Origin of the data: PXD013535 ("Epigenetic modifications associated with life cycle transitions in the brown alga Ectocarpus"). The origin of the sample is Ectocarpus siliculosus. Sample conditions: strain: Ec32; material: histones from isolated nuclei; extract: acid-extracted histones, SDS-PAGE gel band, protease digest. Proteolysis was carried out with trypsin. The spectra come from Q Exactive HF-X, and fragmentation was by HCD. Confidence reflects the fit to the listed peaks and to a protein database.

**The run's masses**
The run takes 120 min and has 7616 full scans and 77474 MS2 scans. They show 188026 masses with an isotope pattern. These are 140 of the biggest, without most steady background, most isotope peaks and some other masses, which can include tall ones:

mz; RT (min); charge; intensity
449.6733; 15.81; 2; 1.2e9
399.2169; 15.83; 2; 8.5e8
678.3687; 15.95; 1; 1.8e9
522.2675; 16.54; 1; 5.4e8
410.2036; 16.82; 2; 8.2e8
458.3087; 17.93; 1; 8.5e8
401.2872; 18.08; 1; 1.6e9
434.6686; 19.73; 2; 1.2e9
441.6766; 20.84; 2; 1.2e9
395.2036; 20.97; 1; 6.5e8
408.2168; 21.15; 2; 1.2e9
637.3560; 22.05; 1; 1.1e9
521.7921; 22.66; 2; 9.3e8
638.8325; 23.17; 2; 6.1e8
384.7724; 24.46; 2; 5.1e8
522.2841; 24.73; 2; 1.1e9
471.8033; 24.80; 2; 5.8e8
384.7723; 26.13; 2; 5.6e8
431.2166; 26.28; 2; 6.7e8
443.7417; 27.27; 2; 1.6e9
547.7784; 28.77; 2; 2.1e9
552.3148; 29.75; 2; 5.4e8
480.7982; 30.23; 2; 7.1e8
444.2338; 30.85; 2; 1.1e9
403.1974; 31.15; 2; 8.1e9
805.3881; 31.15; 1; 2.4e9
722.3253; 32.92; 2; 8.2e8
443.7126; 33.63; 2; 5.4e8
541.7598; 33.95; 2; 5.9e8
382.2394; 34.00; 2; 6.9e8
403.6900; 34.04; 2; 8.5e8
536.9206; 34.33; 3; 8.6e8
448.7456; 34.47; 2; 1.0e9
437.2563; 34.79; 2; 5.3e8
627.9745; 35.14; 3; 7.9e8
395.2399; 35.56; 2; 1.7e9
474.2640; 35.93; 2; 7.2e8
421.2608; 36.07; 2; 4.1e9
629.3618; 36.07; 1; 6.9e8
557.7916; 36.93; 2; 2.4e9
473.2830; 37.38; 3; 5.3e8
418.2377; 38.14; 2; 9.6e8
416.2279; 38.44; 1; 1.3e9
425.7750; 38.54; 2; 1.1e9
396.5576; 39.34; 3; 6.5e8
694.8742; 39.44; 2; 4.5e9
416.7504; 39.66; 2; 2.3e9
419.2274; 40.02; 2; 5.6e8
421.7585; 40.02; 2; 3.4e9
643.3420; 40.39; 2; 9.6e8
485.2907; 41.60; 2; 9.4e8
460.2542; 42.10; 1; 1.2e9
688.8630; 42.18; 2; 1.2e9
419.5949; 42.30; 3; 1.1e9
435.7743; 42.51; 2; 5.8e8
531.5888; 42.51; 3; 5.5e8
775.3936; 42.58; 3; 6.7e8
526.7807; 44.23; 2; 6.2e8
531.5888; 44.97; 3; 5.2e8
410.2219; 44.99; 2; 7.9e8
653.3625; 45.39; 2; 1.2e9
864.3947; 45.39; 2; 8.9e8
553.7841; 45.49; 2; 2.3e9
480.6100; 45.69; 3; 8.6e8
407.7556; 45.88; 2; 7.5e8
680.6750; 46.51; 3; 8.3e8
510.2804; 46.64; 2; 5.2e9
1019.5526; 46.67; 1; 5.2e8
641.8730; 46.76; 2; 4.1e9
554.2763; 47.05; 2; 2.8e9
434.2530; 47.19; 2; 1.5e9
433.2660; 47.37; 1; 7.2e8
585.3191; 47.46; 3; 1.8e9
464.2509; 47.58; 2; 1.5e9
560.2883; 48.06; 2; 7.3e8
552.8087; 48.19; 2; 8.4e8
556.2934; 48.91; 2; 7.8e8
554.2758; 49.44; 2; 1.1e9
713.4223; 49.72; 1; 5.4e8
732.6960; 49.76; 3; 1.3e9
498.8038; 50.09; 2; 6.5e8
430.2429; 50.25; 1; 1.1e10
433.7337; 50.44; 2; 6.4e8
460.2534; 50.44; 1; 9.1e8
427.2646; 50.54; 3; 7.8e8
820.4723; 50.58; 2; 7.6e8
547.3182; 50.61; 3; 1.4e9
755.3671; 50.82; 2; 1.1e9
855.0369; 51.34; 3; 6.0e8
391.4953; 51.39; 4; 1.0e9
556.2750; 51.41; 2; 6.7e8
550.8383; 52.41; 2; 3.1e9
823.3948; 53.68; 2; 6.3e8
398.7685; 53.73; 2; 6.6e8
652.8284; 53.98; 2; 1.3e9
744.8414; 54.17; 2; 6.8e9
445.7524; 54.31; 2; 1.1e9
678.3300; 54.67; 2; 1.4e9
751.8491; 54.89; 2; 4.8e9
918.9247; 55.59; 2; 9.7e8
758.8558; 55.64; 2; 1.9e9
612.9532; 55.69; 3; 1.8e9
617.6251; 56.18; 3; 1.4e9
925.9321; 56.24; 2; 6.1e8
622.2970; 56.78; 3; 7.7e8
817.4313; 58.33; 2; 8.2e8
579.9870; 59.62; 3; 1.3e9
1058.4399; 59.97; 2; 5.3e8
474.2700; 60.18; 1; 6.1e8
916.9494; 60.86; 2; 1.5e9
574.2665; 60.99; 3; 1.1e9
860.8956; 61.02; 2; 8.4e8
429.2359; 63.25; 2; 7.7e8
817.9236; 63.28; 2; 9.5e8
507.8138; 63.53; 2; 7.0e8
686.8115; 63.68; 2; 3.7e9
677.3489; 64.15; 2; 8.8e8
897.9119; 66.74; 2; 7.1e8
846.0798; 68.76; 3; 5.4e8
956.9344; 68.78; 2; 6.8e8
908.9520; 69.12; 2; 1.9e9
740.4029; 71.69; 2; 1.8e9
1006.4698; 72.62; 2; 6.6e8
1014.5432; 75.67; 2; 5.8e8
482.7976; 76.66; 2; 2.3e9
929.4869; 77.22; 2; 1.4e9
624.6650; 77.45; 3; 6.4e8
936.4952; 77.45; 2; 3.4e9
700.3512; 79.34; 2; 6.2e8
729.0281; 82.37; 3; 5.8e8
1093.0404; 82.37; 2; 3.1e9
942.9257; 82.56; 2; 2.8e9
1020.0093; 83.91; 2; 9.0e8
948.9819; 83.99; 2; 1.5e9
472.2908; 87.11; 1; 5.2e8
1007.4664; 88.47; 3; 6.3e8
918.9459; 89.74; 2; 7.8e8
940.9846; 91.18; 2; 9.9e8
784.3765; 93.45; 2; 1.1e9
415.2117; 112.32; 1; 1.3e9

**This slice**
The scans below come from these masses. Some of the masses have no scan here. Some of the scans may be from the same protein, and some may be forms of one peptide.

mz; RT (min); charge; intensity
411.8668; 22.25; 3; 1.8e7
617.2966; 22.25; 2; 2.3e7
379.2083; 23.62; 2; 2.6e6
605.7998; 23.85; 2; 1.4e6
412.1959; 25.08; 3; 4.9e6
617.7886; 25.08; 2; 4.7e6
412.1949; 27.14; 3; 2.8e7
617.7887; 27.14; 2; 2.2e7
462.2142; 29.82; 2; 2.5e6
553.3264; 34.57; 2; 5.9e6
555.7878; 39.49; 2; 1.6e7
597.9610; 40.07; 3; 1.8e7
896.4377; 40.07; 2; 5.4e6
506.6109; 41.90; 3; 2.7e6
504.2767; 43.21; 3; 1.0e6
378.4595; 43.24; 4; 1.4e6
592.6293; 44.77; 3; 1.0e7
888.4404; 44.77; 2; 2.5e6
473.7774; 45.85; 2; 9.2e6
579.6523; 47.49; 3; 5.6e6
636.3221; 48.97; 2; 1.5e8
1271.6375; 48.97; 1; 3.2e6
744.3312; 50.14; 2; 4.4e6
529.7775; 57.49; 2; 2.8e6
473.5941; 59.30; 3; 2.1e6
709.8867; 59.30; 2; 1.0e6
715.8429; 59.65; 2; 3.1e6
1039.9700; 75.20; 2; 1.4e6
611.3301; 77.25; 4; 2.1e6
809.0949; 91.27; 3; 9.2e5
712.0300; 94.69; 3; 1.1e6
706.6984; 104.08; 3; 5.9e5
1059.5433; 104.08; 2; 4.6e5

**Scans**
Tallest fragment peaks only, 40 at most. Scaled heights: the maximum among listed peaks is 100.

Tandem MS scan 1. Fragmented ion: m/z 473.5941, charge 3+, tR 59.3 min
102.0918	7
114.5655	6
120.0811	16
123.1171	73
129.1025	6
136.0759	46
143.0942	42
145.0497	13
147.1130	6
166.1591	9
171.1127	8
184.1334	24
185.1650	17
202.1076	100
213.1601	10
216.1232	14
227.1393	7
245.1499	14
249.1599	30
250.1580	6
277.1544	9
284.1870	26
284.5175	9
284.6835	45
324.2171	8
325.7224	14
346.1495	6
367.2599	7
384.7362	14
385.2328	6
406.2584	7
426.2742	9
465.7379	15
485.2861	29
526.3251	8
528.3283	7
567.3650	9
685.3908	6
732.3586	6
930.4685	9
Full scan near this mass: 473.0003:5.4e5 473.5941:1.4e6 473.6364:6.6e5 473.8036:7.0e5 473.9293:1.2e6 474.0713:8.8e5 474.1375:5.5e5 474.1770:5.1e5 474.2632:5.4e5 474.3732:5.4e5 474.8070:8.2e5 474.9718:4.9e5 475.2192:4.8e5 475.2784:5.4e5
ID: YIVLPTTAFEHK - 90%
From: Uncharacterized protein (Esi_0333_0009, D7FXU9)
Matched peaks: 120.08 F immonium | 129.10 y1-H2O | 136.08 Y immonium | 147.11 y1 | 249.16 a2 | 277.15 b2 | 465.74 y8²⁺ | 930.47 y8

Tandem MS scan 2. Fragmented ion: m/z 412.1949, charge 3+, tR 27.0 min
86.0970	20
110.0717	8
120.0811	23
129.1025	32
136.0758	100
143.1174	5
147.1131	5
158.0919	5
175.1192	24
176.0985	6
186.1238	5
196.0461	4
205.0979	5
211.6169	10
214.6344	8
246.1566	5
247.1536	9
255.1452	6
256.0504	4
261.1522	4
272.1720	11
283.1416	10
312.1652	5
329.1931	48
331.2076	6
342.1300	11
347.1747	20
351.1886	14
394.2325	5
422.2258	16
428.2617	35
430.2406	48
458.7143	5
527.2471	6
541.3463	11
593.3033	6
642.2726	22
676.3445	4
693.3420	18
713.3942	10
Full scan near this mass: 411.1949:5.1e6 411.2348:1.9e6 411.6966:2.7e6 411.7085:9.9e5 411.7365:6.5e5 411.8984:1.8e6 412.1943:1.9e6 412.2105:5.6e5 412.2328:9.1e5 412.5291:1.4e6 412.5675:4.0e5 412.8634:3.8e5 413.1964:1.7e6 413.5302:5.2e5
ID: N(+0.98)GKPEDYTGPR - 95%
From: protein disulfide-isomerase (Pdi5, D8LG24)
Matched peaks: 136.08 Y immonium | 158.09 y1-NH3 | 175.12 y1 | 186.12 int(GK) | 255.15 y2-NH3 | 272.17 y2 | 283.14 b3-H2O | 312.17 y3-NH3 | 329.19 y3 | 342.13 int(PED) | 430.24 y4 | 458.71 y8-H2O²⁺ | 527.25 b5 | 593.30 y5 | 642.27 b6

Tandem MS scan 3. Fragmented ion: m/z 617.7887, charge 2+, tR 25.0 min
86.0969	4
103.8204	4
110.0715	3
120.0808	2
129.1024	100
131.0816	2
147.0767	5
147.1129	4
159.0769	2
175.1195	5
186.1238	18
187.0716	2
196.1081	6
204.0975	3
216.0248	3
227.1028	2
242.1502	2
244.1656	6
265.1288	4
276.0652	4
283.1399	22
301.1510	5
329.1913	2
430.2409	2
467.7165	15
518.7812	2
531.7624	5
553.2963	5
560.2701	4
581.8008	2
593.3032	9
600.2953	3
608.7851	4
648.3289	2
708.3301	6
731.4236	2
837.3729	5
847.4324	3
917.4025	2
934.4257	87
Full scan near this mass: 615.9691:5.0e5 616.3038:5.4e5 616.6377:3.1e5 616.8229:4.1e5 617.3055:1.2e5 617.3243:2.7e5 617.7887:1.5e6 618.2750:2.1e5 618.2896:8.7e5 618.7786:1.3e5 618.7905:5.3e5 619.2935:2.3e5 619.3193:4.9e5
Same neutral mass as scan 2, in a different charge state, but 2 min earlier. Recurring here: that scan's y1, y3, y4 and y5.
ID: N(+0.98)GKPEDYTGPR - 99%
From: protein disulfide-isomerase (Pdi5, D8LG24)
Matched peaks: 131.08 int(TG-CO) | 159.08 int(TG) | 175.12 y1 | 186.12 int(GK) | 227.10 int(PE) | 283.14 b3-H2O | 301.15 b3 | 329.19 y3 | 430.24 y4 | 467.72 y8²⁺ | 531.76 y9²⁺ | 560.27 y10²⁺ | 593.30 y5 | 608.79 precursor-H2O²⁺ | 708.33 y6 | 837.37 y7 | 917.40 y8-NH3 | 934.43 y8

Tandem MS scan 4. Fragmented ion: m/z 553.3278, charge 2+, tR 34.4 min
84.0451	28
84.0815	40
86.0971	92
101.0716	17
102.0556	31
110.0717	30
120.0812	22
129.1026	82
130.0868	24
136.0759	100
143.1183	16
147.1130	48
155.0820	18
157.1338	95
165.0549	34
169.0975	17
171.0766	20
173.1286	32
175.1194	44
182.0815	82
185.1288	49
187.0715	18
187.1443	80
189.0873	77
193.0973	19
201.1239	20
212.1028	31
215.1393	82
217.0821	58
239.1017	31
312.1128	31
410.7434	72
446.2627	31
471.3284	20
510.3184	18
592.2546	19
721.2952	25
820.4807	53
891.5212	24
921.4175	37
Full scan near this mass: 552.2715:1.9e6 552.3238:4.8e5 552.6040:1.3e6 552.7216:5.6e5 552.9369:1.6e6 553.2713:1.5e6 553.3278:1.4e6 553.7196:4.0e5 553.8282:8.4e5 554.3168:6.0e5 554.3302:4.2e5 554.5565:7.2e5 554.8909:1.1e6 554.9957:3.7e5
ID: TLAPNVHVVR - 90%
From: Vacuolar protein sorting-associated protein 29 (Esi_0039_0044, D7FZW9)
Matched peaks: 86.10 L/I immonium | 110.07 H immonium | 175.12 y1 | 187.14 a2 | 215.14 b2 | 410.74 y7²⁺ | 446.26 y8²⁺ | 510.32 y4 | 820.48 y7 | 891.52 y8

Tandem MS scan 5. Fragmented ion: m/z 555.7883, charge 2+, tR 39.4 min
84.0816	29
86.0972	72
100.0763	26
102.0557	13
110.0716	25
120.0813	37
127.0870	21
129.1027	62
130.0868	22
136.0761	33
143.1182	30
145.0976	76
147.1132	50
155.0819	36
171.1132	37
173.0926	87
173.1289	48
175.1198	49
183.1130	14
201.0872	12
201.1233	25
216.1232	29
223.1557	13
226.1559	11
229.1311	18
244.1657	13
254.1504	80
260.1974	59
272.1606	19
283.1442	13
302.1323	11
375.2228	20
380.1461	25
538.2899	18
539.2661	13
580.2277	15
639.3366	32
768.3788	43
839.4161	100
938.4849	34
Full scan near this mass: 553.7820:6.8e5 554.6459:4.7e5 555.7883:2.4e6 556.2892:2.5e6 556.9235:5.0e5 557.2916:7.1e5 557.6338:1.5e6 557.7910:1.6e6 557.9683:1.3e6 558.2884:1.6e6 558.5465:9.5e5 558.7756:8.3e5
ID: no reliable match

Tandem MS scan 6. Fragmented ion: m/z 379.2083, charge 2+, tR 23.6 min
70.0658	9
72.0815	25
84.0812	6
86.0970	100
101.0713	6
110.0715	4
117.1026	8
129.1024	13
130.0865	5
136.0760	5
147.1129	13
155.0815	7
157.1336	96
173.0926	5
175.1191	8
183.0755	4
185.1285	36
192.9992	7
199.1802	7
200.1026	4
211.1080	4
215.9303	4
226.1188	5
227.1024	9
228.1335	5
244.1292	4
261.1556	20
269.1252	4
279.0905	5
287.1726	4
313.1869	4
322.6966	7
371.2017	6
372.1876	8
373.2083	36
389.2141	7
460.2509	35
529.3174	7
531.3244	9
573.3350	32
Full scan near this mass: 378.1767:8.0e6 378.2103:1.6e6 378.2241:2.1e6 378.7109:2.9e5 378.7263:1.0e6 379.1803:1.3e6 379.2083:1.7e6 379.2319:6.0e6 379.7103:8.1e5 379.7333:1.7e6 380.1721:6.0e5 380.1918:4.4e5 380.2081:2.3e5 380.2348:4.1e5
ID: none found

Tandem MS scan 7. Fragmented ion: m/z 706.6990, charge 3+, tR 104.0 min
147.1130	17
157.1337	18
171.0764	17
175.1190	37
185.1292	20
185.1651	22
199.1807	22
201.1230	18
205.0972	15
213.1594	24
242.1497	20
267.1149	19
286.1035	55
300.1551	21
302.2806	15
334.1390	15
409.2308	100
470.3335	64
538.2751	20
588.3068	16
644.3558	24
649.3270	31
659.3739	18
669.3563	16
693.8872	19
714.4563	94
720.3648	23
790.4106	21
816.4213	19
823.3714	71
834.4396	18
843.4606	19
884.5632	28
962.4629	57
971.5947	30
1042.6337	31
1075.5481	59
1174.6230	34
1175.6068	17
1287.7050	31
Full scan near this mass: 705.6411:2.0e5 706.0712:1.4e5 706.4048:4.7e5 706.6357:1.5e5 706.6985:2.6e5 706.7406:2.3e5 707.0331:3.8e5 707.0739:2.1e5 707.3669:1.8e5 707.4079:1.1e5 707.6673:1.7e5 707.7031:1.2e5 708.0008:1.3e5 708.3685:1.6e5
ID: (+42.01)-AGDFGELVLVLGDMHIPHR - 99%
From: Vacuolar protein sorting-associated protein 29 (Esi_0039_0044, D7FZW9)
Matched peaks: 171.08 b2 | 175.12 y1 | 185.17 int(LV-CO) | 205.10 int(FG) | 213.16 int(LV) | 286.10 b3 | 300.16 int(GEL) | 334.14 int(FGE) | 409.23 y3 | 538.28 y9²⁺ | 644.36 y11²⁺ | 659.37 y5 | 693.89 y12²⁺ | 790.41 y6 | 843.46 y15²⁺ | 962.46 y8 | 1075.55 y9 | 1174.62 y10 | 1287.71 y11

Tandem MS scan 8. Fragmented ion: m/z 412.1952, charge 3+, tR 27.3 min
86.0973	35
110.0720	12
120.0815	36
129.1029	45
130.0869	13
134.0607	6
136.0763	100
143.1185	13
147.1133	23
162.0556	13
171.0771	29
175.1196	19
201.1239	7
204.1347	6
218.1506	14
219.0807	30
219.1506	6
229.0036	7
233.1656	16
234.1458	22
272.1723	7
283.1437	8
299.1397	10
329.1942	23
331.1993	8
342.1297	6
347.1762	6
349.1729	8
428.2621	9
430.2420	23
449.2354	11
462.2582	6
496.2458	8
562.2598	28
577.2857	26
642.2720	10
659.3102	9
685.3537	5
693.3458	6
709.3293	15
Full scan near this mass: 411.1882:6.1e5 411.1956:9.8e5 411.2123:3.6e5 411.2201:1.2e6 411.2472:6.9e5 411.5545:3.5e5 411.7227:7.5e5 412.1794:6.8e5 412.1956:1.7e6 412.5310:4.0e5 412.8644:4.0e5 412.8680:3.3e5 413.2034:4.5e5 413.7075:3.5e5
The same precursor as scan 2 and at about the same time. Shared peaks include that scan's b6, y1, y2, y3 and y4.
ID: N(+0.98)GKPEDYTGPR - 85%
From: protein disulfide-isomerase (Pdi5, D8LG24)
Matched peaks: 136.08 Y immonium | 175.12 y1 | 272.17 y2 | 283.14 b3-H2O | 329.19 y3 | 342.13 int(PED) | 430.24 y4 | 642.27 b6

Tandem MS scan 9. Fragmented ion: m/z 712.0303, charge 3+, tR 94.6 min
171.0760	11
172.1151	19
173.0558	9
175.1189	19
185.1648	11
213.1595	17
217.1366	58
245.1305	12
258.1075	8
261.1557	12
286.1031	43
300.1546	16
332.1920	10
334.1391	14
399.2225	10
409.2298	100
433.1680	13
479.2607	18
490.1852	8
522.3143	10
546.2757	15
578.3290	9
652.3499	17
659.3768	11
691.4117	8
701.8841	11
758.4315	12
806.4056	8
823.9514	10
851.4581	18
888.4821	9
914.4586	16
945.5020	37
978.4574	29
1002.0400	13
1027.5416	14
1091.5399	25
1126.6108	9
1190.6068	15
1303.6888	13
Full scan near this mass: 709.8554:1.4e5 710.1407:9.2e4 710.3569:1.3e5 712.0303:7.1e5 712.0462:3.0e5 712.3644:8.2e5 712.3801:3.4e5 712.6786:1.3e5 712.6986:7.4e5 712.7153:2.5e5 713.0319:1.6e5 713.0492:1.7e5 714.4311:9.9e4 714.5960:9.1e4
Against scan 7, the neutral mass is about 15.99 Da heavier. Recurring here: that scan's b2, b3, y1, y3 and y5. Shifted by that mass, divided by the ion's charge: scan 7's y6 to 806.41, y8 to 978.46, y9 to 1091.54, y9²⁺ to 546.28, y10 to 1190.61.
ID: (+42.01)-AGDFGELVLVLGDM(+15.99)HIPHR - 99%
From: Vacuolar protein sorting-associated protein 29 (Esi_0039_0044, D7FZW9)
Matched peaks: 171.08 b2 | 173.06 int(GD) | 175.12 y1 | 185.16 int(LV-CO) | 213.16 int(LV) | 258.11 a3 | 286.10 b3 | 300.15 int(GEL) | 334.14 int(FGE) | 399.22 int(GELV) | 409.23 y3 | 433.17 b4 | 522.31 y4 | 546.28 y9²⁺ | 652.35 y11²⁺ | 659.38 y5 | 701.88 y12²⁺ | 758.43 y13²⁺ | 806.41 y6 | 851.46 y15²⁺ | 914.46 y8-CH4SO | 978.46 y8 | 1027.54 y9-CH4SO | 1091.54 y9 | 1126.61 y10-CH4SO | 1190.61 y10 | 1303.69 y11
Probably mixed in: MLNEDELRESILLVFANK (3+, m/z 712.05): 245.13 b2 | 261.16 y2 | 332.19 y3 | 479.26 y4 | 578.33 y5 | 691.41 y6

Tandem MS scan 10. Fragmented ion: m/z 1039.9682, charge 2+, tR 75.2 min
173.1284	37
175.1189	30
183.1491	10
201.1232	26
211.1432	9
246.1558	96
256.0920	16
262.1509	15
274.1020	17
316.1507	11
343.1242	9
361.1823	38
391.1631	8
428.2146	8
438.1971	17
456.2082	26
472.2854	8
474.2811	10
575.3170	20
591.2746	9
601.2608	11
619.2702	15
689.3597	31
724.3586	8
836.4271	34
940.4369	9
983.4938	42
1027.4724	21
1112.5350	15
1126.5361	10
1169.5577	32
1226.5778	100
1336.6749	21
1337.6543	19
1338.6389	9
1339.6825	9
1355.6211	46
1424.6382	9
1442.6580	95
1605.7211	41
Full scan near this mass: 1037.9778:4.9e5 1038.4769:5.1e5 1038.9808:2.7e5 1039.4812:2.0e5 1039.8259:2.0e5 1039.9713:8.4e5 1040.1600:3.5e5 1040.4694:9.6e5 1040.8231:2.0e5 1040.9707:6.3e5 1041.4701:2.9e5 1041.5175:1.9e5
ID: SLDGTYSEGGEFFNTIDAR - 99%
From: Amino acid transporter transmembrane domain-containing protein (Esi_0053_0095, D8LPT6)
Matched peaks: 173.13 a2 | 175.12 y1 | 201.12 b2 | 246.16 y2 | 256.09 int(DGT-H2O) | 274.10 int(DGT) | 316.15 b3 | 361.18 y3 | 391.16 int(GGEF) | 456.21 b5-H2O | 575.32 y5 | 619.27 b6-H2O | 689.36 y6 | 836.43 y7 | 983.49 y8 | 1112.54 y9 | 1169.56 y10 | 1226.58 y11 | 1355.62 y12 | 1424.64 y13-H2O | 1442.66 y13 | 1605.72 y14

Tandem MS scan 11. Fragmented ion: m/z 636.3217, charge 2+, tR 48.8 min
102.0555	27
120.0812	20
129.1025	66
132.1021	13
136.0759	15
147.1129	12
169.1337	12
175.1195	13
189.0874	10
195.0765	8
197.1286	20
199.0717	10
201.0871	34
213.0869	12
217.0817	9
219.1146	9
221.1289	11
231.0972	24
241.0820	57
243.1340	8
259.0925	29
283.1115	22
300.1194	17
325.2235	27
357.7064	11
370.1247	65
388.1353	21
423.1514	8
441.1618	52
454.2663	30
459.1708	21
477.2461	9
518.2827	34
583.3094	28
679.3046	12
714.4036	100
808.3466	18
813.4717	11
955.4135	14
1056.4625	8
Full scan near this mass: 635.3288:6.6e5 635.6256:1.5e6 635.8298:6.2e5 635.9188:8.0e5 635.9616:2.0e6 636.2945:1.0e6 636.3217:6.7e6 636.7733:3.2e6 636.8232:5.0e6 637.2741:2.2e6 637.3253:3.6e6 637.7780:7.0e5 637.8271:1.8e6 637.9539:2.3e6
ID: EEEAVPVKEEL - 99%
From: protein disulfide-isomerase (Pdi5, D8LG24)
Matched peaks: 102.06 a1 | 132.10 y1 | 169.13 int(VP-CO) | 197.13 int(VP) | 201.09 int(EA) | 231.10 a2 | 241.08 b2-H2O | 243.13 y2-H2O | 259.09 b2 | 325.22 int(PVK) | 357.71 y6²⁺ | 370.12 b3-H2O | 388.14 b3 | 441.16 b4-H2O | 454.27 int(PVKE) | 459.17 b4 | 518.28 y4 | 583.31 int(PVKEE) | 714.40 y6 | 813.47 y7

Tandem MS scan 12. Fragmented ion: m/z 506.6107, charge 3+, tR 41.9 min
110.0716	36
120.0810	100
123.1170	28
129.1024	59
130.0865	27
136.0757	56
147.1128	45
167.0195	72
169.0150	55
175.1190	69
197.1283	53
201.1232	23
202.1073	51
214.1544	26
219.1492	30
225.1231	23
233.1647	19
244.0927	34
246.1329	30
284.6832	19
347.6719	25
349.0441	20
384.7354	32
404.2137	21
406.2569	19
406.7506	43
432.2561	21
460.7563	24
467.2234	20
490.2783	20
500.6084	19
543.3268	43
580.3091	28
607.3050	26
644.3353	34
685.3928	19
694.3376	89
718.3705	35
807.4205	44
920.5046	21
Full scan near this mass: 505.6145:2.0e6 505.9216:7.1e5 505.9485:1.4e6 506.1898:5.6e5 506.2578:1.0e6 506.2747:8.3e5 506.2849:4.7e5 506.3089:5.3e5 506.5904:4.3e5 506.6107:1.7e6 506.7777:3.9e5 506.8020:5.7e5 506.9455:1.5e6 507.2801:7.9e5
ID: QLGADILISGHTHR - 90%
From: Vacuolar protein sorting-associated protein 29 (Esi_0039_0044, D7FZW9)
Matched peaks: 110.07 H immonium | 175.12 y1 | 214.15 a2 | 225.12 b2-NH3 | 244.09 int(GAD) | 347.67 y6²⁺ | 404.21 y7²⁺ | 460.76 y8²⁺ | 467.22 b5-H2O | 500.61 precursor-H2O³⁺ | 580.31 b6-H2O | 607.31 y5 | 694.34 y6 | 807.42 y7 | 920.50 y8

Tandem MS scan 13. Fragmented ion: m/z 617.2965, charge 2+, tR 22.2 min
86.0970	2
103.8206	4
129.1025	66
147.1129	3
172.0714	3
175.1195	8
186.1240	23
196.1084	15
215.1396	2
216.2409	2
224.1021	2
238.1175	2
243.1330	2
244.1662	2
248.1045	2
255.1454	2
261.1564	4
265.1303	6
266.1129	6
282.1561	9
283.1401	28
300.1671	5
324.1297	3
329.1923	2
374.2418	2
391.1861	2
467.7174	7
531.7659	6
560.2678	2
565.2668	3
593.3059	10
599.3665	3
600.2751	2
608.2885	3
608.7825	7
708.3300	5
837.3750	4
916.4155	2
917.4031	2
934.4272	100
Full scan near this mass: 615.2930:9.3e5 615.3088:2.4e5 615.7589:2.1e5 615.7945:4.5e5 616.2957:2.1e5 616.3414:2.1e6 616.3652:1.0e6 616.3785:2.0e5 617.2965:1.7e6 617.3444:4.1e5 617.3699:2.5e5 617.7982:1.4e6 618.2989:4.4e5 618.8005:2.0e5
Compared with scan 3, the neutral mass is about 0.98 Da lighter. Shared peaks include scan 3's y1, y3, y5, y6, y7, y8, y8²⁺ and y9²⁺. Moved by the same mass: that scan's b3 to 300.17.
ID: NGKPEDYTGPR - 99%
From: protein disulfide-isomerase (Pdi5, D8LG24)
Matched peaks: 172.07 b2 | 175.12 y1 | 186.12 int(GK) | 255.15 y2-NH3 | 282.16 b3-H2O | 283.14 b3-NH3 | 300.17 b3 | 329.19 y3 | 467.72 y8²⁺ | 531.77 y9²⁺ | 593.31 y5 | 608.29 precursor-H2O²⁺ | 608.78 precursor-NH3²⁺ | 708.33 y6 | 837.38 y7 | 916.42 y8-H2O | 917.40 y8-NH3 | 934.43 y8

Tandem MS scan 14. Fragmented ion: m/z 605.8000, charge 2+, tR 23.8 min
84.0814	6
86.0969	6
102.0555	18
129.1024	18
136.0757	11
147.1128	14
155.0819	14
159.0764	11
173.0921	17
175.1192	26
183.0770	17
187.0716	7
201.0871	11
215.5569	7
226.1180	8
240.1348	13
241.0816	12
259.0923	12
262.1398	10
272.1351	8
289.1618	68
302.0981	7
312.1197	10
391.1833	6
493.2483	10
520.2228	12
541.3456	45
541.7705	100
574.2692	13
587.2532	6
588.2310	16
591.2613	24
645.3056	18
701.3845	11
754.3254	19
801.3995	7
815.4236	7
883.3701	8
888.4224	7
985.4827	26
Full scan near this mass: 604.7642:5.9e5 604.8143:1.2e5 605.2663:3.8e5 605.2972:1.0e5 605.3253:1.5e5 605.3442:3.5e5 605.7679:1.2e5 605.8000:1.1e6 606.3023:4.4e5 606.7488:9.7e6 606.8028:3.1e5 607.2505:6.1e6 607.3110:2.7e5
ID: AGPPSGVAGGGGGGGR - 99%
From: Zn(2)-C6 fungal-type domain-containing protein (Esi_0056_0084, D8LPZ9)
Matched peaks: 155.08 int(GP) | 175.12 y1 | 226.12 b3 | 272.14 y3-NH3 | 289.16 y3 | 493.25 y13²⁺ | 541.77 y14²⁺ | 574.27 y8 | 645.31 y9 | 801.40 y11 | 888.42 y12 | 985.48 y13
Probably mixed in: EAEEYAEEDK (2+, m/z 606.75): 147.11 y1 | 201.09 b2 | 262.14 y2 | 391.18 y3 | 520.22 y4 | 591.26 y5 | 754.33 y6 | 883.37 y7

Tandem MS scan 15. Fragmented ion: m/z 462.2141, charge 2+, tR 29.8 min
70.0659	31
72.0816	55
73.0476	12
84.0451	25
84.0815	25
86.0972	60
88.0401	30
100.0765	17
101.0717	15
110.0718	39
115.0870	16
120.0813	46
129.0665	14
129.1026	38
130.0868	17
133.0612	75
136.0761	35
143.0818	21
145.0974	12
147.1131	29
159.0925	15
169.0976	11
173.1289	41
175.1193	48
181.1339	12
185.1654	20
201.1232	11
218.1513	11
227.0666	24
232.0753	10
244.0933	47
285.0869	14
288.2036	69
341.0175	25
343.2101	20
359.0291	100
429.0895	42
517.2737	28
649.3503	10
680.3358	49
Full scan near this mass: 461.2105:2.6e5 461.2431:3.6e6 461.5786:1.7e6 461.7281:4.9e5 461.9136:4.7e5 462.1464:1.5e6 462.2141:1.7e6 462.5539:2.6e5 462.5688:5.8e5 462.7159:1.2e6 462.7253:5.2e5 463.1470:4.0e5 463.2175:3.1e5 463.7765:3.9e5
ID: DQYNDLR - 75%
From: Vacuolar protein sorting-associated protein 29 (Esi_0039_0044, D7FZW9), if the peptide is right
Matched peaks: 84.05 Q-NH3 immonium | 86.10 L/I immonium | 88.04 a1 | 101.07 Q immonium | 136.08 Y immonium | 175.12 y1 | 227.07 b2-NH3 | 244.09 b2 | 288.20 y2 | 517.27 y4 | 680.34 y5

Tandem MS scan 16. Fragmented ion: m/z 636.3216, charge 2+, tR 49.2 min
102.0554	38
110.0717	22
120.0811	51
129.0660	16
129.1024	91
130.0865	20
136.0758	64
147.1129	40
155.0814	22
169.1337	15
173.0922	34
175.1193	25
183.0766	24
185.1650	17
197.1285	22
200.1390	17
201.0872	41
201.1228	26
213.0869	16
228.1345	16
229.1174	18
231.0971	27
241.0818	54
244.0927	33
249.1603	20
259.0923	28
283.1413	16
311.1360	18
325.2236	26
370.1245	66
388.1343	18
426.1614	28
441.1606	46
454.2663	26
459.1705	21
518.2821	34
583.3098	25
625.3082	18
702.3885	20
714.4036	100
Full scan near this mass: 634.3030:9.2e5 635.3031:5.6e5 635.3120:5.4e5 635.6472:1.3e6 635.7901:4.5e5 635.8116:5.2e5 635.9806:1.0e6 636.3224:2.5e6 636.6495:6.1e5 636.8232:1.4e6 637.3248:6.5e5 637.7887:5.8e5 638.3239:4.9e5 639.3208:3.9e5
The same precursor as scan 11 and at about the same time. Shared peaks include scan 11's b2, b3, b4, y4 and y6.
ID: EEEAVPVKEEL - 99%
From: protein disulfide-isomerase (Pdi5, D8LG24)
Matched peaks: 102.06 a1 | 231.10 a2 | 241.08 b2-H2O | 259.09 b2 | 325.22 int(PVK) | 370.12 b3-H2O | 388.13 b3 | 441.16 b4-H2O | 454.27 int(PVKE) | 459.17 b4 | 518.28 y4 | 583.31 int(PVKEE) | 714.40 y6

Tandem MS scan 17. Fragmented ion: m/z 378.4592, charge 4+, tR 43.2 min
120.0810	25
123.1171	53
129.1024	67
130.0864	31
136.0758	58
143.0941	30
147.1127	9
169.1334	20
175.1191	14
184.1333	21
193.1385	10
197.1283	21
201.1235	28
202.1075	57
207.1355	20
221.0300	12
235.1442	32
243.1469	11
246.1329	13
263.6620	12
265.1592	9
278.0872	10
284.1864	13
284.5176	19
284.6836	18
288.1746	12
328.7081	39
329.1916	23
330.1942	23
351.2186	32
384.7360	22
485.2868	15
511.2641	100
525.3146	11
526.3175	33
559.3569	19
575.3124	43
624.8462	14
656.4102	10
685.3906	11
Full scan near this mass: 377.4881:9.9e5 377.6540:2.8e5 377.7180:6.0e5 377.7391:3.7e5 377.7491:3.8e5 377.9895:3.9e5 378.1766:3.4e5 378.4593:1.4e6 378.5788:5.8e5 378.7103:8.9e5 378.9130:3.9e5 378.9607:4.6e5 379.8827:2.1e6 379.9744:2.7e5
ID: VYVKPFSDRFPR - 90%
From: Uncharacterized protein (Esi_0333_0009, D7FXU9)
Matched peaks: 120.08 F immonium | 136.08 Y immonium | 175.12 y1 | 235.14 a2 | 288.17 y4²⁺ | 511.26 y8²⁺ | 575.31 y9²⁺ | 624.85 y10²⁺

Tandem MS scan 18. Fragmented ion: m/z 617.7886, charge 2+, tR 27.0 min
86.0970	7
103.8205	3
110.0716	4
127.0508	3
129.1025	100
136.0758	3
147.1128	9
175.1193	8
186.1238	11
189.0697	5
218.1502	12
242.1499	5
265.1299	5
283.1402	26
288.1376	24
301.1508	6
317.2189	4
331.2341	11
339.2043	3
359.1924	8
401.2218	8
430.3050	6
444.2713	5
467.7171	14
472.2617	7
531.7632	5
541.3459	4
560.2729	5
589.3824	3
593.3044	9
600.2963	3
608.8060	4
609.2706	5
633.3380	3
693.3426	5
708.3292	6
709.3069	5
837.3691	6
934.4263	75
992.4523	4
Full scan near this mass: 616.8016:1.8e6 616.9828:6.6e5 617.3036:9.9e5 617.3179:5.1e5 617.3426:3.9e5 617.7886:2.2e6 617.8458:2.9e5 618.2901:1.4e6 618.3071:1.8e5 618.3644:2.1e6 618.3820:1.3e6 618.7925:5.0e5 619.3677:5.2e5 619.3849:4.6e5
The same precursor as scan 3, but 2 min later. The peaks in common include scan 3's y1, y5, y6, y7, y8, y8²⁺, y9²⁺ and y10²⁺.
ID: N(+0.98)GKPEDYTGPR - 99%
From: protein disulfide-isomerase (Pdi5, D8LG24)
Matched peaks: 136.08 Y immonium | 175.12 y1 | 283.14 b3-H2O | 301.15 b3 | 467.72 y8²⁺ | 531.76 y9²⁺ | 560.27 y10²⁺ | 593.30 y5 | 609.27 precursor-NH3²⁺ | 708.33 y6 | 837.37 y7 | 934.43 y8

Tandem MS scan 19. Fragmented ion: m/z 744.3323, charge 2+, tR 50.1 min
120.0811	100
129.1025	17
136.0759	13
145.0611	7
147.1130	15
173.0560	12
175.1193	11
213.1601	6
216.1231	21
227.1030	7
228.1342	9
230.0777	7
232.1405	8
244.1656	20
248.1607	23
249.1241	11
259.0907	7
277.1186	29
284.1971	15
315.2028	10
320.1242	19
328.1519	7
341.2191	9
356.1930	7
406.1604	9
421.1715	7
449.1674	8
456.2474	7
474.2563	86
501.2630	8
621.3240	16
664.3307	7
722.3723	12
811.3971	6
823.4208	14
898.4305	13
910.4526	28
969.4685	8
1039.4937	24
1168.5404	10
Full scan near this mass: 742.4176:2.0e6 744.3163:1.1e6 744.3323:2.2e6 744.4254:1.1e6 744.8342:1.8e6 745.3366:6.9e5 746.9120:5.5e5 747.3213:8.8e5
ID: GDFEESTTFPETK - 99%
From: Vacuolar protein sorting-associated protein 29 (Esi_0039_0044, D7FZW9)
Matched peaks: 120.08 F immonium | 129.10 y1-H2O | 145.06 a2 | 147.11 y1 | 173.06 b2 | 227.10 int(PE) | 248.16 y2 | 249.12 int(TF) | 259.09 int(EE) | 277.12 int(FE) | 320.12 b3 | 328.15 int(PET) | 406.16 int(FEE) | 421.17 a4 | 449.17 b4 | 456.25 y4-H2O | 474.26 y4 | 621.32 y5 | 722.37 y6 | 823.42 y7 | 910.45 y8 | 1039.49 y9 | 1168.54 y10

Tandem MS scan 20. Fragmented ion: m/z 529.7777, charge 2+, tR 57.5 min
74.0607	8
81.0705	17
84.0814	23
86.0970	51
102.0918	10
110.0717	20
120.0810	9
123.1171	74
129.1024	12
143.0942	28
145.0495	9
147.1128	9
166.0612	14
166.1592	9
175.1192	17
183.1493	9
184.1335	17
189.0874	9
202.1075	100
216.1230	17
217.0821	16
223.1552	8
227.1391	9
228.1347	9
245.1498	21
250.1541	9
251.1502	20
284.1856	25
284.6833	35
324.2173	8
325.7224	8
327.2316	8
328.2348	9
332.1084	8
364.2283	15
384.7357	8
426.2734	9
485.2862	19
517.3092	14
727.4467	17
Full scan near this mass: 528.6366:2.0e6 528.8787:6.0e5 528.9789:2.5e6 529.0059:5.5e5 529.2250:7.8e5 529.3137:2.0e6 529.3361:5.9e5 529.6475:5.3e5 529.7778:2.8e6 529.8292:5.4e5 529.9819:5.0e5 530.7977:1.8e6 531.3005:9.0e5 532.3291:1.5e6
ID: TDDPLASLAR - 90%
From: Amino acid transporter transmembrane domain-containing protein (Esi_0053_0095, D8LPT6)
Matched peaks: 74.06 a1 | 86.10 L/I immonium | 175.12 y1 | 189.09 a2 | 217.08 b2 | 250.15 y5-H2O²⁺ | 332.11 b3 | 364.23 y7²⁺ | 517.31 y5 | 727.45 y7

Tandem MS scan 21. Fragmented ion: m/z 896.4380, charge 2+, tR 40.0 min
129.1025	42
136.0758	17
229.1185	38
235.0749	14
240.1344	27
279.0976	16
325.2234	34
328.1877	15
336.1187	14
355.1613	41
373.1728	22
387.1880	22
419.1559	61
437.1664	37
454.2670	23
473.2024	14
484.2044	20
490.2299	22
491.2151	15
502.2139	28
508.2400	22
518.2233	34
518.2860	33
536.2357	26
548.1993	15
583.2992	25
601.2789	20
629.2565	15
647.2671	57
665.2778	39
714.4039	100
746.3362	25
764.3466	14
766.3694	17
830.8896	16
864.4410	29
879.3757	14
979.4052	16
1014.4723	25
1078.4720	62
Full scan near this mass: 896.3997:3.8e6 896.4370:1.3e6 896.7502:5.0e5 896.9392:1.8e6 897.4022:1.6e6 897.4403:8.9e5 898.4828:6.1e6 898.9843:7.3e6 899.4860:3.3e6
Compared with scan 11, this peptide measures about 520.23 Da heavier. The peaks in common include scan 11's y4 and y6. Shifted by that mass: that scan's b4 to 979.41 (b9 here).
ID: SM(+15.99)ASKEEEAVPVKEEL - 90%
From: protein disulfide-isomerase (Pdi5, D8LG24)
Matched peaks: 235.07 b2 | 325.22 int(PVK) | 387.19 int(KEE) | 454.27 int(PVKE) | 518.29 y4 | 714.40 y6 | 766.37 b14²⁺ | 830.89 b15²⁺ | 864.44 precursor-CH4SO²⁺ | 979.41 b9 | 1014.47 b10-CH4SO | 1078.47 b10

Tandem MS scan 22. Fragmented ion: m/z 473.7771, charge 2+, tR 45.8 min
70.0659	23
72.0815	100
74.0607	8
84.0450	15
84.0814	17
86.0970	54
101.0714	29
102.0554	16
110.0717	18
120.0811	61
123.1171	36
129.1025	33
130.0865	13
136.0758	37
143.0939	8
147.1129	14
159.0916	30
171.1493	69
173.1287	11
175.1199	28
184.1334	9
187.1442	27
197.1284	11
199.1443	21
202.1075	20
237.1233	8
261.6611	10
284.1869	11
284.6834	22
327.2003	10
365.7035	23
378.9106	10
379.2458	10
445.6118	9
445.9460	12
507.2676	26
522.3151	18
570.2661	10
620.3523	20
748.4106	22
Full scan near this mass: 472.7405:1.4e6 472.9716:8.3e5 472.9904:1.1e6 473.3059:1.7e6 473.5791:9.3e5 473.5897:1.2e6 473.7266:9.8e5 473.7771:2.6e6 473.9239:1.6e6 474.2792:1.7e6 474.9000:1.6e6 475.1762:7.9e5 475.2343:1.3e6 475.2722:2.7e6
ID: VVQIGQFR - 95%
From: Vacuolar protein sorting-associated protein 29 (Esi_0039_0044, D7FZW9)
Matched peaks: 72.08 V immonium | 84.05 Q-NH3 immonium | 86.10 L/I immonium | 101.07 Q immonium | 120.08 F immonium | 171.15 a2 | 175.12 y1 | 199.14 b2 | 327.20 b3 | 507.27 y4 | 620.35 y5 | 748.41 y6

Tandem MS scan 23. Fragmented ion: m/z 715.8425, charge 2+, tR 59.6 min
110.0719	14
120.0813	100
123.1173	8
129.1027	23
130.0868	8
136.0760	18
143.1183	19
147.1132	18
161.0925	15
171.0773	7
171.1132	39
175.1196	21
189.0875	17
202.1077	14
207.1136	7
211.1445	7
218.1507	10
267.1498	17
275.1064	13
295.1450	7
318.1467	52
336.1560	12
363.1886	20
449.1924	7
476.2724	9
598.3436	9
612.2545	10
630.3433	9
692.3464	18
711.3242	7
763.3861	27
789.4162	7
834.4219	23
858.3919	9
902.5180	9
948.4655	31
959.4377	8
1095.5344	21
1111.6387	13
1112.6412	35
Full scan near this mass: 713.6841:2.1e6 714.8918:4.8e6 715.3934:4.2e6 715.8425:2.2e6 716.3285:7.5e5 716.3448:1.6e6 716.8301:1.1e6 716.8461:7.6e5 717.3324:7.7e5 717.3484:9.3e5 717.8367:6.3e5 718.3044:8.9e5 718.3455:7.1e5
ID: TSFFNAASEISEK - 99%
From: Amino acid transporter transmembrane domain-containing protein (Esi_0053_0095, D8LPT6)
Matched peaks: 120.08 F immonium | 129.10 y1-H2O | 130.09 y1-NH3 | 147.11 y1 | 161.09 a2 | 171.08 b2-H2O | 189.09 b2 | 267.15 int(FF-CO) | 295.15 int(FF) | 318.15 b3-H2O | 336.16 b3 | 363.19 y3 | 476.27 y4 | 692.35 y6 | 763.39 y7 | 834.42 y8 | 948.47 y9 | 1095.53 y10

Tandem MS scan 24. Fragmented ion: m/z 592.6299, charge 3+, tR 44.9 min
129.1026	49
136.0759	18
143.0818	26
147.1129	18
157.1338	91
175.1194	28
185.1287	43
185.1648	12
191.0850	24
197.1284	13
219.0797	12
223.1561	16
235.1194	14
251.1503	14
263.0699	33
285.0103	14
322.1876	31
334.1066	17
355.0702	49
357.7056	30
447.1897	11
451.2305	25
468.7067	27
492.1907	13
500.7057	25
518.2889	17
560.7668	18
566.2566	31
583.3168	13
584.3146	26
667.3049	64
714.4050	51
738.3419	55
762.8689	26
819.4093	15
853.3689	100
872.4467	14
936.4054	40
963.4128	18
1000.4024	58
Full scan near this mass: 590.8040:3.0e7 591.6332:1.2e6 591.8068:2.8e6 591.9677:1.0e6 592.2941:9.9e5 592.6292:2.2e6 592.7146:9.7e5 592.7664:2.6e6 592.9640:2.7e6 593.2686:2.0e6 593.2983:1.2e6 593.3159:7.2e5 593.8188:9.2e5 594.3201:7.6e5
Relative to scan 21, the neutral mass is about 15.99 Da lighter. Recurring here: scan 21's y4 and y6. Moved by the same mass: scan 21's b2 to 219.08, b9 to 963.41.
ID: SMASKEEEAVPVKEEL - 90%
From: protein disulfide-isomerase (Pdi5, D8LG24)
Matched peaks: 191.09 a2 | 219.08 b2 | 357.71 y6²⁺ | 518.29 y4 | 714.41 y6 | 963.41 b9

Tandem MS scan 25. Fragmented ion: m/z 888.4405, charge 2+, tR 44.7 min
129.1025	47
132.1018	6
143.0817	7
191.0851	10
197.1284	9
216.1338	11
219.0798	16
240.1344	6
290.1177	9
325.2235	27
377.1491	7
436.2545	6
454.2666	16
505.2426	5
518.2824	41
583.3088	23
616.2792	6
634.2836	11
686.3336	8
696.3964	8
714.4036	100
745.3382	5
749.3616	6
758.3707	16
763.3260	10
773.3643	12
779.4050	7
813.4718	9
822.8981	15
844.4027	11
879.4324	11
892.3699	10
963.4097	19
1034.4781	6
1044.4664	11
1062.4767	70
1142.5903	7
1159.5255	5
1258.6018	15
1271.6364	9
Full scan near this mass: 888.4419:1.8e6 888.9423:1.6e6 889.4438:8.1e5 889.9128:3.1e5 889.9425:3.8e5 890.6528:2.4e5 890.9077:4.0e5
The same neutral mass as scan 24, at another charge and at about the same time. Shared peaks include scan 24's b2, b9, y4 and y6.
ID: SMASKEEEAVPVKEEL - 99%
From: protein disulfide-isomerase (Pdi5, D8LG24)
Matched peaks: 132.10 y1 | 191.09 a2 | 197.13 int(VP) | 216.13 int(SK) | 219.08 b2 | 290.12 b3 | 325.22 int(PVK) | 377.15 b4 | 454.27 int(PVKE) | 505.24 b5 | 518.28 y4 | 583.31 int(PVKEE) | 616.28 b6-H2O | 634.28 b6 | 696.40 y6-H2O | 714.40 y6 | 749.36 b14-H2O²⁺ | 758.37 b14²⁺ | 763.33 b7 | 779.41 y14²⁺ | 813.47 y7 | 822.90 b15²⁺ | 879.43 precursor-H2O²⁺ | 892.37 b8 | 963.41 b9 | 1034.48 a10 | 1044.47 b10-H2O | 1062.48 b10 | 1142.59 y10 | 1159.53 b11 | 1258.60 b12 | 1271.64 y11

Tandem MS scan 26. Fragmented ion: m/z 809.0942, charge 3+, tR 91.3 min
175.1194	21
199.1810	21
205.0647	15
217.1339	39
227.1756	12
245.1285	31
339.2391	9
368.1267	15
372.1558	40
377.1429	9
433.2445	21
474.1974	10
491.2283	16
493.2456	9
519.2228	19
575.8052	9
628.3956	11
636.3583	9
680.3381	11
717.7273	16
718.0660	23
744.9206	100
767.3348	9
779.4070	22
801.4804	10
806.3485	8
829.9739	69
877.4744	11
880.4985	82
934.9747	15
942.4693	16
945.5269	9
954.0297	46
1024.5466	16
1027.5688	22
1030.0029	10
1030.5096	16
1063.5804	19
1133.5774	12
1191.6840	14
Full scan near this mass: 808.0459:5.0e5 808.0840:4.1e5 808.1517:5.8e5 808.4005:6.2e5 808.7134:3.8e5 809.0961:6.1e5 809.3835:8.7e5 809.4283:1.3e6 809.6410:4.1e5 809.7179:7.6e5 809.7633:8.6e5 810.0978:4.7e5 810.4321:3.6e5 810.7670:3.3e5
ID: (-17.03)-QYPFFTGLPLKPYFDRPTVR - 90%
From: Uncharacterized protein (Esi_0333_0009, D7FXU9)
Matched peaks: 175.12 y1 | 217.13 int(PF-CO) | 245.13 int(PF) | 339.24 int(PLK) | 372.16 b3 | 491.23 a4 | 493.25 int(PFFT) | 519.22 b4 | 575.81 y9²⁺ | 628.40 y5 | 717.73 y18³⁺ | 718.07 y18³⁺ isotope | 744.92 y12²⁺ | 767.33 b6 | 806.35 b7-H2O | 829.97 y14²⁺ | 880.50 y15²⁺ | 945.53 y16-NH3²⁺ | 954.03 y16²⁺ | 1027.57 y17²⁺ | 1133.58 y9-NH3

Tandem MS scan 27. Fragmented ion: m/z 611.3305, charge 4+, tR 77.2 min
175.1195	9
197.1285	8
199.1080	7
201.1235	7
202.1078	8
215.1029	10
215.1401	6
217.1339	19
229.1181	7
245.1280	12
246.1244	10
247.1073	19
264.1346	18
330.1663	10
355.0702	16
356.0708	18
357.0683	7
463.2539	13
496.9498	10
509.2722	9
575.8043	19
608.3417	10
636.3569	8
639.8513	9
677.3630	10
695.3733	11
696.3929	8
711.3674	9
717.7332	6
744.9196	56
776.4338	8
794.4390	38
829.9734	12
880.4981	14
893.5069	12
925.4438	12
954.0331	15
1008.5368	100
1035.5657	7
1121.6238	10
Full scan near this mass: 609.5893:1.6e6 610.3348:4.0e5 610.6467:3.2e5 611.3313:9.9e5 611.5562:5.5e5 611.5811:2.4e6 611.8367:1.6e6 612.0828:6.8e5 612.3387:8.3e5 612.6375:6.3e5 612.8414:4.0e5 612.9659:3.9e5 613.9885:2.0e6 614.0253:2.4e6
Compared with scan 26, the neutral mass is about 17.03 Da heavier. Recurring here: that scan's y1, y9²⁺, y12²⁺, y14²⁺, y15²⁺, y16²⁺ and y18³⁺.
ID: QYPFFTGLPLKPYFDRPTVR - 99%
From: Uncharacterized protein (Esi_0333_0009, D7FXU9)
Matched peaks: 175.12 y1 | 264.13 a2 | 496.95 y12³⁺ | 575.80 y9²⁺ | 636.36 y16³⁺ | 639.85 y10²⁺ | 696.39 y11²⁺ | 717.73 y18³⁺ | 744.92 y12²⁺ | 829.97 y14²⁺ | 880.50 y15²⁺ | 954.03 y16²⁺

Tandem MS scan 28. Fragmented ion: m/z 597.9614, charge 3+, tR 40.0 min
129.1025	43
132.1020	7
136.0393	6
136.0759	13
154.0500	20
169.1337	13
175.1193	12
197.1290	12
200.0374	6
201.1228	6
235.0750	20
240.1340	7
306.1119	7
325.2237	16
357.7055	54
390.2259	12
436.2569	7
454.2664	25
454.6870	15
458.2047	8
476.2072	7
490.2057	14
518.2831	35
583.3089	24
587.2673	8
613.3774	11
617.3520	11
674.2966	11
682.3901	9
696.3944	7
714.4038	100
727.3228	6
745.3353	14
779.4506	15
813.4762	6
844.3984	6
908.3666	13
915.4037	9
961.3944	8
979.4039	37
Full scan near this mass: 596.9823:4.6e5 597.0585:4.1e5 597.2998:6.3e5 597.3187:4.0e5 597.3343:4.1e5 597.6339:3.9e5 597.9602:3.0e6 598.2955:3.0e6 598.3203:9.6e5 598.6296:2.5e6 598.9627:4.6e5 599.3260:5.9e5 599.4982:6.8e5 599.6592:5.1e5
The same neutral mass as scan 21, in a different charge state and at about the same time. Recurring here: scan 21's b2, b9, y4 and y6.
ID: SM(+15.99)ASKEEEAVPVKEEL - 99%
From: protein disulfide-isomerase (Pdi5, D8LG24)
Matched peaks: 132.10 y1 | 169.13 int(VP-CO) | 197.13 int(VP) | 235.08 b2 | 306.11 b3 | 325.22 int(PVK) | 357.71 y6²⁺ | 454.27 int(PVKE) | 454.69 b8²⁺ | 490.21 b9²⁺ | 518.28 y4 | 583.31 int(PVKEE) | 617.35 y5 | 696.39 y6-H2O | 714.40 y6 | 813.48 y7 | 908.37 b8 | 915.40 b9-CH4SO | 961.39 b9-H2O | 979.40 b9

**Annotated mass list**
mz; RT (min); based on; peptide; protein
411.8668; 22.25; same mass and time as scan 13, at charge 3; NGKPEDYTGPR; Pdi5
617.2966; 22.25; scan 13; NGKPEDYTGPR; Pdi5
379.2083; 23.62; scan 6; unlabelled; -
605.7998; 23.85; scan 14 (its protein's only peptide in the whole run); AGPPSGVAGGGGGGGR; Zn(2)-C6 fungal-type domain-containing protein (D8LPZ9) (rests on one peptide)
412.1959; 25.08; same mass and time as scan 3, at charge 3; N(+0.98)GKPEDYTGPR; Pdi5
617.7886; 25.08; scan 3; N(+0.98)GKPEDYTGPR; Pdi5
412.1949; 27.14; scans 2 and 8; N(+0.98)GKPEDYTGPR; Pdi5
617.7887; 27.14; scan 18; N(+0.98)GKPEDYTGPR; Pdi5
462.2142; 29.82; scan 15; DQYNDLR (uncertain); Vacuolar protein sorting-associated protein 29 (D7FZW9), if the peptide is right
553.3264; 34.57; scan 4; TLAPNVHVVR; Vacuolar protein sorting-associated protein 29 (D7FZW9)
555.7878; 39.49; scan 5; unlabelled; -
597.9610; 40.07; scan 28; SM(+15.99)ASKEEEAVPVKEEL; Pdi5
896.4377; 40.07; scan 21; SM(+15.99)ASKEEEAVPVKEEL; Pdi5
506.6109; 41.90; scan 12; QLGADILISGHTHR; Vacuolar protein sorting-associated protein 29 (D7FZW9)
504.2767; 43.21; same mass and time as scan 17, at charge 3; VYVKPFSDRFPR; Uncharacterized protein (D7FXU9)
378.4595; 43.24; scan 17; VYVKPFSDRFPR; Uncharacterized protein (D7FXU9)
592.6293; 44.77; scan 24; SMASKEEEAVPVKEEL; Pdi5
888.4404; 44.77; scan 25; SMASKEEEAVPVKEEL; Pdi5
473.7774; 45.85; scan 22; VVQIGQFR; Vacuolar protein sorting-associated protein 29 (D7FZW9)
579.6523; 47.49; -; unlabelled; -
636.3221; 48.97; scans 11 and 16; EEEAVPVKEEL; Pdi5
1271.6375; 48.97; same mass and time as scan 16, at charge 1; EEEAVPVKEEL; Pdi5
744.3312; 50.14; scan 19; GDFEESTTFPETK; Vacuolar protein sorting-associated protein 29 (D7FZW9)
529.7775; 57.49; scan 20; TDDPLASLAR; Amino acid transporter transmembrane domain-containing protein (D8LPT6)
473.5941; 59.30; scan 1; YIVLPTTAFEHK; Uncharacterized protein (D7FXU9)
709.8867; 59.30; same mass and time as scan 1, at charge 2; YIVLPTTAFEHK; Uncharacterized protein (D7FXU9)
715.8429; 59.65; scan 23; TSFFNAASEISEK; Amino acid transporter transmembrane domain-containing protein (D8LPT6)
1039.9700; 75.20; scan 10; SLDGTYSEGGEFFNTIDAR; Amino acid transporter transmembrane domain-containing protein (D8LPT6)
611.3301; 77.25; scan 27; QYPFFTGLPLKPYFDRPTVR; Uncharacterized protein (D7FXU9)
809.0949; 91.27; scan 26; (-17.03)-QYPFFTGLPLKPYFDRPTVR; Uncharacterized protein (D7FXU9)
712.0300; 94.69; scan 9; (+42.01)-AGDFGELVLVLGDM(+15.99)HIPHR; Vacuolar protein sorting-associated protein 29 (D7FZW9)
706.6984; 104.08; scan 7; (+42.01)-AGDFGELVLVLGDMHIPHR; Vacuolar protein sorting-associated protein 29 (D7FZW9)
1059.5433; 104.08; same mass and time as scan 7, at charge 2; (+42.01)-AGDFGELVLVLGDMHIPHR; Vacuolar protein sorting-associated protein 29 (D7FZW9)

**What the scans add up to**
- Scans 1, 17, 26 and 27: 3 peptides of Uncharacterized protein (Esi_0333_0009, D7FXU9). These scans cover residues 59-78 and 139-162 of its 281 residues.
- Scans 2, 3, 8, 11, 13, 16, 18, 21, 24, 25 and 28: 3 peptides of protein disulfide-isomerase (Pdi5, D8LG24). These scans cover residues 254-264 and 279-294 of its 294 residues.
- Scans 4, 7, 9, 12, 19 and 22: 5 peptides of Vacuolar protein sorting-associated protein 29 (Esi_0039_0044, D7FZW9). These scans cover residues 2-20, 57-87 and 111-124 of its 191 residues. Scan 15 may belong here too.
- Scans 10, 20 and 23: 3 peptides of Amino acid transporter transmembrane domain-containing protein (Esi_0053_0095, D8LPT6). These scans cover residues 188-206, 300-309 and 329-341 of its 453 residues.